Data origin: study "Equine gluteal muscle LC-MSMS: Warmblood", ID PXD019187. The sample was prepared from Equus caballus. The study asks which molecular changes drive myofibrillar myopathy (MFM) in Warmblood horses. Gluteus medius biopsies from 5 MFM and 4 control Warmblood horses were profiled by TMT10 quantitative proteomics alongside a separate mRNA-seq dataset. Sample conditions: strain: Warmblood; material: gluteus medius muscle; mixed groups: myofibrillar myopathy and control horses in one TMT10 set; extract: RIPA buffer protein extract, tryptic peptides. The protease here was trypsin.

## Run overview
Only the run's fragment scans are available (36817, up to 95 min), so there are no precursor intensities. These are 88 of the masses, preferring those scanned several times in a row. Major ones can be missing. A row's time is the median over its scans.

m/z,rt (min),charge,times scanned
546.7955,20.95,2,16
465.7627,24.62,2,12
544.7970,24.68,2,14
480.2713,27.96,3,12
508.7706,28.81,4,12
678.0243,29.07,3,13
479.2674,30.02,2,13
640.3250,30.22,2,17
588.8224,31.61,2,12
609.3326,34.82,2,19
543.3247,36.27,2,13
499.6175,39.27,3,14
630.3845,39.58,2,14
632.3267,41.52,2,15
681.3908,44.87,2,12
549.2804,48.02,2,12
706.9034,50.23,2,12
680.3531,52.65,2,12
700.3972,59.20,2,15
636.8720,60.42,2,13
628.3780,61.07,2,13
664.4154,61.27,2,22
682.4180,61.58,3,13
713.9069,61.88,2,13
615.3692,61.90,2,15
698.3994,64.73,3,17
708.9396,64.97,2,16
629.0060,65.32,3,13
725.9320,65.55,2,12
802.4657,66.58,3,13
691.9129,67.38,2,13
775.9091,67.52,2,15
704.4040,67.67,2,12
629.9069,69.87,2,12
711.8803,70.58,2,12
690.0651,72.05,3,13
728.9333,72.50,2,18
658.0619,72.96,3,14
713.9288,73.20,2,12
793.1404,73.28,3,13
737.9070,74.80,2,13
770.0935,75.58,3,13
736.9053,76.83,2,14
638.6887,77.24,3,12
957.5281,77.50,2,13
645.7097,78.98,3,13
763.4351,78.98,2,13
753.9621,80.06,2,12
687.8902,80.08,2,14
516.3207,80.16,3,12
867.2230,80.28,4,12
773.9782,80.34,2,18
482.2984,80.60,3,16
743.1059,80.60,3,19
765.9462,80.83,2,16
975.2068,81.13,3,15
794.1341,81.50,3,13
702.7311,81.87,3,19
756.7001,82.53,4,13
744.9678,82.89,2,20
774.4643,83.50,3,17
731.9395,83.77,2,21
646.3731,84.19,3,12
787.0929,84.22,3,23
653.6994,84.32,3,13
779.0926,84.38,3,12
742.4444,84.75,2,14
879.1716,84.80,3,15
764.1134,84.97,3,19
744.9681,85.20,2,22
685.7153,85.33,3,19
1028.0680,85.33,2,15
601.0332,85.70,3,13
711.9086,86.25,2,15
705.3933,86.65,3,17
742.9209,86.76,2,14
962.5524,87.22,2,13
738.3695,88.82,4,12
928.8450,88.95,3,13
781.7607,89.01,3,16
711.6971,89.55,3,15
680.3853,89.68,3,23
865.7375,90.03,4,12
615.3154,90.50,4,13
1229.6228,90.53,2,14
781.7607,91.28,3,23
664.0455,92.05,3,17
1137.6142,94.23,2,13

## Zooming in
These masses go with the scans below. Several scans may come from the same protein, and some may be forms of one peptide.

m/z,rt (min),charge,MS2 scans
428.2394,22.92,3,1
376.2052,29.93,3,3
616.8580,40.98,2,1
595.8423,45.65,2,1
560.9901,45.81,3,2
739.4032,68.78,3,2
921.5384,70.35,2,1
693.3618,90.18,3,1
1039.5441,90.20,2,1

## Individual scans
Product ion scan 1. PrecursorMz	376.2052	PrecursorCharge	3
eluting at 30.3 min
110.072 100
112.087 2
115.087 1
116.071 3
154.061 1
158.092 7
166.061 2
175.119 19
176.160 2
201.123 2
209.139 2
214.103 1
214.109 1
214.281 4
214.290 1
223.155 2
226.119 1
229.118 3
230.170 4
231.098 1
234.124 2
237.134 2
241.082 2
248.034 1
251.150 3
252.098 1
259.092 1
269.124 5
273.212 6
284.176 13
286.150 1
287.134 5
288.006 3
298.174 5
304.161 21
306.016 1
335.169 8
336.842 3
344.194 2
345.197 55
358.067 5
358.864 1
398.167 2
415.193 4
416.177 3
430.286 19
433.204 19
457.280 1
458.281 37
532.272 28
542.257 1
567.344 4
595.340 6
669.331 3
Annotation:
m/z 110.072: immonium H
m/z 112.087: immonium R-17
m/z 158.092: y1-17
m/z 175.119: y1
m/z 201.123: int(VE-28)
m/z 209.139: int(HV-28)
m/z 223.155: int(LH-28)
m/z 229.118: int(VE)
m/z 230.170: cleaved tag
m/z 231.098: int(EE-28)
m/z 237.134: int(HV)
m/z 241.082: int(EE-18)
m/z 251.150: int(LH)
m/z 259.092: int(EE)
m/z 286.150: y2-18
m/z 287.134: y2-17
m/z 298.174: b3^2+
m/z 304.161: y2
m/z 335.169: y5^2+
m/z 345.197: b1
m/z 415.193: y3-18
m/z 416.177: y3-17
m/z 430.286: a2
m/z 433.204: y3
m/z 458.281: b2
m/z 532.272: y4
m/z 567.344: a3
m/z 595.340: b3
m/z 669.331: y5
Sequence: [+229.1629]-DLHVEER, 99%

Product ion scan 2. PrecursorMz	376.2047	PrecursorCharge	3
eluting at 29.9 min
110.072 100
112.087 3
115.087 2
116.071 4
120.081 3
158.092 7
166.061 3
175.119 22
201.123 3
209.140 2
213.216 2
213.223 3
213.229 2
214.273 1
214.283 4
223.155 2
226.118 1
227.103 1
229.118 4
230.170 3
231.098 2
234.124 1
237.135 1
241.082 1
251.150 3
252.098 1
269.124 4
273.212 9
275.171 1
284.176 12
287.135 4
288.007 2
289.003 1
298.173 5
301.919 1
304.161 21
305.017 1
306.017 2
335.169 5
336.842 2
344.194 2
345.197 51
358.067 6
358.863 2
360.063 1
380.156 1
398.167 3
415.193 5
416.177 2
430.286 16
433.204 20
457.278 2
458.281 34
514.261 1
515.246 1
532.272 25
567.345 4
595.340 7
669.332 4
The same precursor as scan 1 and at about the same time. The peaks in common include that scan's b3, b3^2+, y1, y2, y3, y4, y5 and y5^2+.
Annotation:
m/z 110.072: immonium H
m/z 112.087: immonium R-17
m/z 158.092: y1-17
m/z 175.119: y1
m/z 201.123: int(VE-28)
m/z 209.140: int(HV-28)
m/z 223.155: int(LH-28)
m/z 229.118: int(VE)
m/z 230.170: cleaved tag
m/z 237.135: int(HV)
m/z 251.150: int(LH)
m/z 287.135: y2-17
m/z 298.173: b3^2+
m/z 304.161: y2
m/z 335.169: y5^2+
m/z 345.197: b1
m/z 415.193: y3-18
m/z 416.177: y3-17
m/z 430.286: a2
m/z 433.204: y3
m/z 458.281: b2
m/z 514.261: y4-18
m/z 515.246: y4-17
m/z 532.272: y4
m/z 567.345: a3
m/z 595.340: b3
m/z 669.332: y5
Sequence: [+229.1629]-DLHVEER, 99%

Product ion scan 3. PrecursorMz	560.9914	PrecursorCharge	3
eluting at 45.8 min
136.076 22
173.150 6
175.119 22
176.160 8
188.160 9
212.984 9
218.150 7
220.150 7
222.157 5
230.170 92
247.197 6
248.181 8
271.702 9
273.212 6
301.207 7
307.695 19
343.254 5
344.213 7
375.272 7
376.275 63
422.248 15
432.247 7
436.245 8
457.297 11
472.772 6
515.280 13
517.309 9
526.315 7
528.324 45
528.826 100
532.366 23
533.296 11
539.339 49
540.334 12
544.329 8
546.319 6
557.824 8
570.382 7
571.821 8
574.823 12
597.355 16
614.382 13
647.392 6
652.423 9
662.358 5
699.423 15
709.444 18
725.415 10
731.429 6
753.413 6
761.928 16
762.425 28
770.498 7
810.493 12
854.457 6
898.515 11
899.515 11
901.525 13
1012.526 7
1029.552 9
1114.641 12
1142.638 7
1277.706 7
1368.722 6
Annotation:
m/z 136.076: immonium Y
m/z 230.170: cleaved tag
m/z 307.695: b3^2+
m/z 343.254: b1
m/z 376.275: y1
m/z 436.245: b5^2+
m/z 515.280: b7^2+
m/z 539.339: y2
m/z 540.334: y2 13C
m/z 571.821: b8^2+
m/z 597.355: b3-17
m/z 614.382: b3
m/z 652.423: y3
m/z 709.444: y4
m/z 725.415: b4-17
m/z 810.493: y5
m/z 854.457: b5-17
m/z 1012.526: b7-17
m/z 1029.552: b7
m/z 1114.641: a8
m/z 1142.638: b8
Sequence: [+229.1629]-LRDQETGLYK[+229.1629], 99%

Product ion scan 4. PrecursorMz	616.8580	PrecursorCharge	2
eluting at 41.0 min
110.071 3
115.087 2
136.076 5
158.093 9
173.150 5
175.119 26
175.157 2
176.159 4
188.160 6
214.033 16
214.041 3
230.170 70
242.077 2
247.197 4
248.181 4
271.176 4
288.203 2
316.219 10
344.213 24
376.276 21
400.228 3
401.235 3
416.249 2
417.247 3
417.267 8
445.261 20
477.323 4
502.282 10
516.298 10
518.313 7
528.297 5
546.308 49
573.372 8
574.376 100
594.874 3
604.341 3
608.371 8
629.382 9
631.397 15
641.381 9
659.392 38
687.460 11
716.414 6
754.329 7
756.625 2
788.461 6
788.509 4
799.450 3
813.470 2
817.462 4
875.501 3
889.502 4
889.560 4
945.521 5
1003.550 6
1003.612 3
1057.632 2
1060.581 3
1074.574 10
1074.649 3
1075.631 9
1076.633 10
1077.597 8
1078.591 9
Annotation:
m/z 158.093: y1-17
m/z 175.119: y1
m/z 230.170: cleaved tag
m/z 271.176: y2-17
m/z 288.203: y2
m/z 316.219: a1
m/z 344.213: b1
m/z 417.267: a2
m/z 445.261: b2
m/z 516.298: b3
m/z 604.341: y5
m/z 629.382: b4
m/z 716.414: b5
m/z 788.461: y7
m/z 799.450: b6-18
m/z 817.462: b6
m/z 889.502: y8
m/z 945.521: b7
Sequence: [+229.1629]-NTALSTQLR, 99%
Further peaks fit a co-eluting peptide: [+229.1629]-NTTIPTK[+229.1629], charge 2, m/z 616.88; its peaks: y1 376.276, y2 477.323, b3 546.308, y3 574.376, b4 659.392, y4 687.460, y5 788.509, y6 889.560

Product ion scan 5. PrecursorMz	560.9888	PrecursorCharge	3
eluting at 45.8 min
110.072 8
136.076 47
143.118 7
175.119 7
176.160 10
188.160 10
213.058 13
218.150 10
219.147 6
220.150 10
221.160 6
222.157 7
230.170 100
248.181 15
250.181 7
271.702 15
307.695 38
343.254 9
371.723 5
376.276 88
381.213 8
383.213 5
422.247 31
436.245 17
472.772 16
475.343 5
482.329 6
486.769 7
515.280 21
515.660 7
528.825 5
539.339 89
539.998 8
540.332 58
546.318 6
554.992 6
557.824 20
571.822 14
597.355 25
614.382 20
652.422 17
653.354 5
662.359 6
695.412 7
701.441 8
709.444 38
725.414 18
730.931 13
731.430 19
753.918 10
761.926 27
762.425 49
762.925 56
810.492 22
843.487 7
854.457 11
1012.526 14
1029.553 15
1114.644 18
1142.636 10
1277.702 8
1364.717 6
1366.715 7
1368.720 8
The same precursor as scan 3 and at about the same time. The peaks in common include that scan's b7^2+, b8, b8^2+, y1, y2, y3, y4 and y5.
Annotation:
m/z 136.076: immonium Y
m/z 230.170: cleaved tag
m/z 250.181: b2^2+
m/z 307.695: b3^2+
m/z 343.254: b1
m/z 371.723: b4^2+
m/z 376.276: y1
m/z 436.245: b5^2+
m/z 482.329: b2-17
m/z 486.769: b6^2+
m/z 515.280: b7^2+
m/z 539.339: y2
m/z 554.992: precursor-18^3+
m/z 571.822: b8^2+
m/z 597.355: b3-17
m/z 614.382: b3
m/z 652.422: y3
m/z 653.354: b9^2+
m/z 709.444: y4
m/z 725.414: b4-17
m/z 810.492: y5
m/z 854.457: b5-17
m/z 1012.526: b7-17
m/z 1029.553: b7
m/z 1114.644: a8
m/z 1142.636: b8
Sequence: [+229.1629]-LRDQETGLYK[+229.1629], 99%

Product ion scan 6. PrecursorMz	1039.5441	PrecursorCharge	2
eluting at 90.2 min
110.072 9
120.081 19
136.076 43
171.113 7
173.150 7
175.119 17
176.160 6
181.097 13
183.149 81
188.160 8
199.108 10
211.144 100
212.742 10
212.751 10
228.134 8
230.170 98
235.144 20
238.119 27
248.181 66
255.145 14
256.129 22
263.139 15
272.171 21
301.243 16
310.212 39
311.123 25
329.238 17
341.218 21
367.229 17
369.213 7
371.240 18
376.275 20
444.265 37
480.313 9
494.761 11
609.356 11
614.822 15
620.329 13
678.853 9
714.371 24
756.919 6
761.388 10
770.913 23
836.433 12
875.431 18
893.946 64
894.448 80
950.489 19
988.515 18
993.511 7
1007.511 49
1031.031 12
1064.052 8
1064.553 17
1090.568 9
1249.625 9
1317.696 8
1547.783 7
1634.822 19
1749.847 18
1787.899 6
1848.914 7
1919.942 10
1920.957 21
Annotation:
m/z 120.081: immonium F
m/z 175.119: y1
m/z 230.170: cleaved tag
m/z 255.145: y2-17
m/z 272.171: y2
m/z 301.243: a1
m/z 329.238: b1
m/z 371.240: y3
m/z 444.265: b2
m/z 761.388: b5
m/z 875.431: b6
m/z 988.515: b7
m/z 1031.031: precursor-17^2+
m/z 1090.568: y9
m/z 1249.625: b9
m/z 1317.696: y11
m/z 1547.783: y13
m/z 1634.822: y14
m/z 1749.847: y15
Sequence: [+229.1629]-VDSTENLFNMVVEVPR, 99%

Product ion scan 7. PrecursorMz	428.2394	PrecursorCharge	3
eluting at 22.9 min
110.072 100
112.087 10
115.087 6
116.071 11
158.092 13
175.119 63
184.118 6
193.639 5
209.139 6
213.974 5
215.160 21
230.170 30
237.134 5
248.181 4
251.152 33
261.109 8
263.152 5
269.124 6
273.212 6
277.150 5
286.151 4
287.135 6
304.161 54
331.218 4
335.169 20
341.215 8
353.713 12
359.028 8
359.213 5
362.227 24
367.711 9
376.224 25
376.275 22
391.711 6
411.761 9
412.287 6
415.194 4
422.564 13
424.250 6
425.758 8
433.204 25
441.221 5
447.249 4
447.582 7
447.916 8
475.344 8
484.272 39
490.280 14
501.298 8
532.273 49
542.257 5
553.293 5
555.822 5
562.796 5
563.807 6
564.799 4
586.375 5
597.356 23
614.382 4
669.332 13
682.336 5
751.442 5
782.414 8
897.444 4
Relative to scan 1, this peptide measures about 156.10 Da heavier. Shared peaks include that scan's y1, y2, y3, y4, y5 and y5^2+. Moved by the same mass, divided by the ion's charge: scan 1's b1 to 501.298 (b2 here), b2 to 614.382 (b3 here), b3 to 751.442 (b4 here), b3^2+ to 376.224 (b4^2+ here).
Annotation:
m/z 110.072: immonium H
m/z 112.087: immonium R-17
m/z 158.092: y1-17
m/z 175.119: y1
m/z 193.639: b1^2+
m/z 209.139: int(HV-28)
m/z 230.170: cleaved tag
m/z 237.134: int(HV)
m/z 251.152: b2^2+
m/z 286.151: y2-18
m/z 287.135: y2-17
m/z 304.161: y2
m/z 335.169: y5^2+
m/z 367.711: b4-17^2+
m/z 376.224: b4^2+
m/z 391.711: y6^2+
m/z 415.194: y3-18
m/z 422.564: precursor-17^3+
m/z 425.758: b5^2+
m/z 433.204: y3
m/z 484.272: b2-17
m/z 490.280: b6^2+
m/z 501.298: b2
m/z 532.273: y4
m/z 597.356: b3-17
m/z 614.382: b3
m/z 669.332: y5
m/z 751.442: b4
m/z 782.414: y6
m/z 897.444: y7
Sequence: [+229.1629]-RDLHVEER, 99%

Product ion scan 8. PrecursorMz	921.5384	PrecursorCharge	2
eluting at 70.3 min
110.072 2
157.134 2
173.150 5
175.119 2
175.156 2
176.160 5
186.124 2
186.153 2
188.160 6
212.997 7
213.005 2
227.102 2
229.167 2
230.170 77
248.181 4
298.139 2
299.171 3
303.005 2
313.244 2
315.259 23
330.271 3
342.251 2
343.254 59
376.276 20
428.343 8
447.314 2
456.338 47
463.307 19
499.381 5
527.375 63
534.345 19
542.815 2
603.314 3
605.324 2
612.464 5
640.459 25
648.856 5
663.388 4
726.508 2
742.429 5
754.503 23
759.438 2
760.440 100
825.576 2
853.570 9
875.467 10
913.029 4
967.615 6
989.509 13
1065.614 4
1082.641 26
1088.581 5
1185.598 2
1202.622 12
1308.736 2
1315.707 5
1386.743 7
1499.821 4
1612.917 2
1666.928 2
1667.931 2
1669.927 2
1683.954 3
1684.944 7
Annotation:
m/z 227.102: int(PE)
m/z 230.170: cleaved tag
m/z 298.139: int(PEA)
m/z 299.171: int(AIN)
m/z 315.259: a1
m/z 343.254: b1
m/z 376.276: y1
m/z 428.343: a2
m/z 456.338: b2
m/z 463.307: y2
m/z 499.381: a3
m/z 527.375: b3
m/z 534.345: y3
m/z 612.464: a4
m/z 640.459: b4
m/z 663.388: y4
m/z 726.508: a5
m/z 742.429: y5-18
m/z 754.503: b5
m/z 760.440: y5
m/z 825.576: a6
m/z 853.570: b6
m/z 875.467: y6
m/z 913.029: precursor-17^2+
m/z 967.615: b7
m/z 989.509: y7
m/z 1065.614: b8-17
m/z 1082.641: b8
m/z 1088.581: y8
m/z 1185.598: y9-17
m/z 1202.622: y9
m/z 1308.736: b10
m/z 1315.707: y10
m/z 1386.743: y11
m/z 1499.821: y12
Sequence: [+229.1629]-LIAINVNDPEASK[+229.1629], 99%

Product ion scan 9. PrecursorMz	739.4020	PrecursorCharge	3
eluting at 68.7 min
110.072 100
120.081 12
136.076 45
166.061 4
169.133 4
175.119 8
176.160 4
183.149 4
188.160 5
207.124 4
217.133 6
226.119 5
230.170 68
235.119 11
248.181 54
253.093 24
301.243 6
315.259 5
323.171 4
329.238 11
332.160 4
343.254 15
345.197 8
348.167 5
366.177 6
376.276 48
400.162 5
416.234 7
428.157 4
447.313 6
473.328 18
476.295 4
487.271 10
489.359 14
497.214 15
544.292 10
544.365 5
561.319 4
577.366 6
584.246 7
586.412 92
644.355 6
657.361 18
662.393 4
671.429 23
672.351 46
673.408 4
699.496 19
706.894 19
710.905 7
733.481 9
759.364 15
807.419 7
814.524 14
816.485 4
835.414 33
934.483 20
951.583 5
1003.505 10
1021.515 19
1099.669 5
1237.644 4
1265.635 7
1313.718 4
Annotation:
m/z 110.072: immonium H
m/z 120.081: immonium F
m/z 136.076: immonium Y
m/z 230.170: cleaved tag
m/z 253.093: int(HD)
m/z 332.160: int(SPF)
m/z 345.197: b1
m/z 366.177: int(HDI)
m/z 376.276: y1
m/z 400.162: int(FHD)
m/z 416.234: b2
m/z 476.295: y6^2+
m/z 487.271: b3
m/z 489.359: y2
m/z 497.214: int(PFHD)
m/z 544.292: b4
m/z 586.412: y3
m/z 644.355: a5
m/z 672.351: b5
m/z 699.496: y4
m/z 759.364: b12^2+
m/z 807.419: a6
m/z 814.524: y5
m/z 835.414: b6
m/z 934.483: b7
m/z 951.583: y6
m/z 1003.505: b8-18
m/z 1021.515: b8
m/z 1237.644: a10
m/z 1265.635: b10
Sequence: [+229.1629]-DAAGQYVSPFHDIPLK[+229.1629], 99%

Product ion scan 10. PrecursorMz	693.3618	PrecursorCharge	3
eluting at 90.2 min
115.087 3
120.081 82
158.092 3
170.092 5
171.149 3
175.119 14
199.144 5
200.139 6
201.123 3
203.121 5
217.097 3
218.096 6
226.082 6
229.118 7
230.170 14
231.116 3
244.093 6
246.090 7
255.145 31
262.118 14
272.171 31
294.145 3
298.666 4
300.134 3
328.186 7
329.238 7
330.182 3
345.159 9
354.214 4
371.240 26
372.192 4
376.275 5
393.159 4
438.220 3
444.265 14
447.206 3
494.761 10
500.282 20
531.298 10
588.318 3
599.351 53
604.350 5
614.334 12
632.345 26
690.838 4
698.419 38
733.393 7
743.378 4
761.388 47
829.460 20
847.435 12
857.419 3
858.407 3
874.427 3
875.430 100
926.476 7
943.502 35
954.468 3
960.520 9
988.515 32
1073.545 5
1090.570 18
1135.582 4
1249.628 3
Same neutral mass as scan 6, at another charge and at about the same time. Shared peaks include scan 6's b5, b6, b7, b9, y1, y2, y3 and y9.
Annotation:
m/z 120.081: immonium F
m/z 158.092: y1-17
m/z 171.149: int(VV-28)
m/z 175.119: y1
m/z 199.144: int(VV)
m/z 201.123: int(VE-28)
m/z 203.121: int(MV-28)
m/z 218.096: int(NM-28)
m/z 226.082: int(EN-18)
m/z 229.118: int(VE)
m/z 230.170: cleaved tag
m/z 231.116: int(MV)
m/z 244.093: int(EN)
m/z 246.090: int(NM)
m/z 255.145: y2-17
m/z 262.118: int(FN)
m/z 272.171: y2
m/z 328.186: int(VVE)
m/z 329.238: b1
m/z 330.182: int(MVV)
m/z 345.159: int(NMV)
m/z 354.214: y3-17
m/z 371.240: y3
m/z 393.159: int(FNM)
m/z 444.265: b2
m/z 500.282: y4
m/z 531.298: b3
m/z 599.351: y5
m/z 604.350: a4
m/z 614.334: b4-18
m/z 632.345: b4
m/z 698.419: y6
m/z 733.393: a5
m/z 743.378: b5-18
m/z 761.388: b5
m/z 829.460: y7
m/z 847.435: a6
m/z 857.419: b6-18
m/z 858.407: b6-17
m/z 875.430: b6
m/z 926.476: y8-17
m/z 943.502: y8
m/z 960.520: a7
m/z 988.515: b7
m/z 1073.545: y9-17
m/z 1090.570: y9
m/z 1135.582: b8
m/z 1249.628: b9
Sequence: [+229.1629]-VDSTENLFNMVVEVPR, 99%

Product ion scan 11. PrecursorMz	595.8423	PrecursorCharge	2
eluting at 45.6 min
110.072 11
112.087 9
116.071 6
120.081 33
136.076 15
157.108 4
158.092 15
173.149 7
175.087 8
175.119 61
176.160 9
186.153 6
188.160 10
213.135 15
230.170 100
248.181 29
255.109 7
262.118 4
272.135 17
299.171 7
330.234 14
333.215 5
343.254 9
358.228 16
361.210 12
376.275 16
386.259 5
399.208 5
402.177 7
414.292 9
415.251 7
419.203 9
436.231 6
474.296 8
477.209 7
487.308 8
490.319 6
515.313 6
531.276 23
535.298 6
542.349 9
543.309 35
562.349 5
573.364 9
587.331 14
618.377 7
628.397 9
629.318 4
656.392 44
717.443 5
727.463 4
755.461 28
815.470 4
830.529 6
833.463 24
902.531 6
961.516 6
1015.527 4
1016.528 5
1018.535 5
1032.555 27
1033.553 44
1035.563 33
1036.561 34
Annotation:
m/z 112.087: immonium R-17
m/z 120.081: immonium F
m/z 157.108: y1-18
m/z 158.092: y1-17
m/z 175.119: y1
m/z 230.170: cleaved tag
m/z 272.135: y2-17
m/z 299.171: int(GQL)
m/z 330.234: a1
m/z 358.228: b1
m/z 415.251: b2
m/z 419.203: y3-17
m/z 436.231: y3
m/z 515.313: a3
m/z 535.298: y4
m/z 543.309: b3
m/z 587.331: precursor-17^2+
m/z 628.397: a4
m/z 656.392: b4
m/z 727.463: a5
m/z 755.461: b5
m/z 833.463: y7
m/z 902.531: b6
Sequence: [+229.1629]-QGQLVFNR, 99%

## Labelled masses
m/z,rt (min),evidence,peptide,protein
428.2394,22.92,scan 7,[+229.1629]-RDLHVEER,PCTP
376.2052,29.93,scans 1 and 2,[+229.1629]-DLHVEER,PCTP
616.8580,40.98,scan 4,[+229.1629]-NTALSTQLR,QARS1
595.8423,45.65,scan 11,[+229.1629]-QGQLVFNR,QARS1
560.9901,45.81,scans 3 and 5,[+229.1629]-LRDQETGLYK[+229.1629],PCTP
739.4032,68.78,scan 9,[+229.1629]-DAAGQYVSPFHDIPLK[+229.1629],PPA2
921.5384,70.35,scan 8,[+229.1629]-LIAINVNDPEASK[+229.1629],PPA2
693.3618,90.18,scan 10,[+229.1629]-VDSTENLFNMVVEVPR,PPA2
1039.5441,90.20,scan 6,[+229.1629]-VDSTENLFNMVVEVPR,PPA2

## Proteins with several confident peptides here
- Scans 1, 2, 3, 5 and 7: 3 peptides of Phosphatidylcholine transfer protein (PCTP, A0A5F5PRJ2). These scans cover residues 44-53 and 121-128 of its 214 residues.
- Scans 4 and 11: 2 peptides of Glutamine--tRNA ligase (QARS1, F6WN90). These scans cover residues 26-34 and 728-735 of its 746 residues.
- Scans 6, 8, 9 and 10: 3 peptides of inorganic diphosphatase (PPA2, A0A3Q2I8U5). These scans cover residues 51-82 and 186-198 of its 330 residues.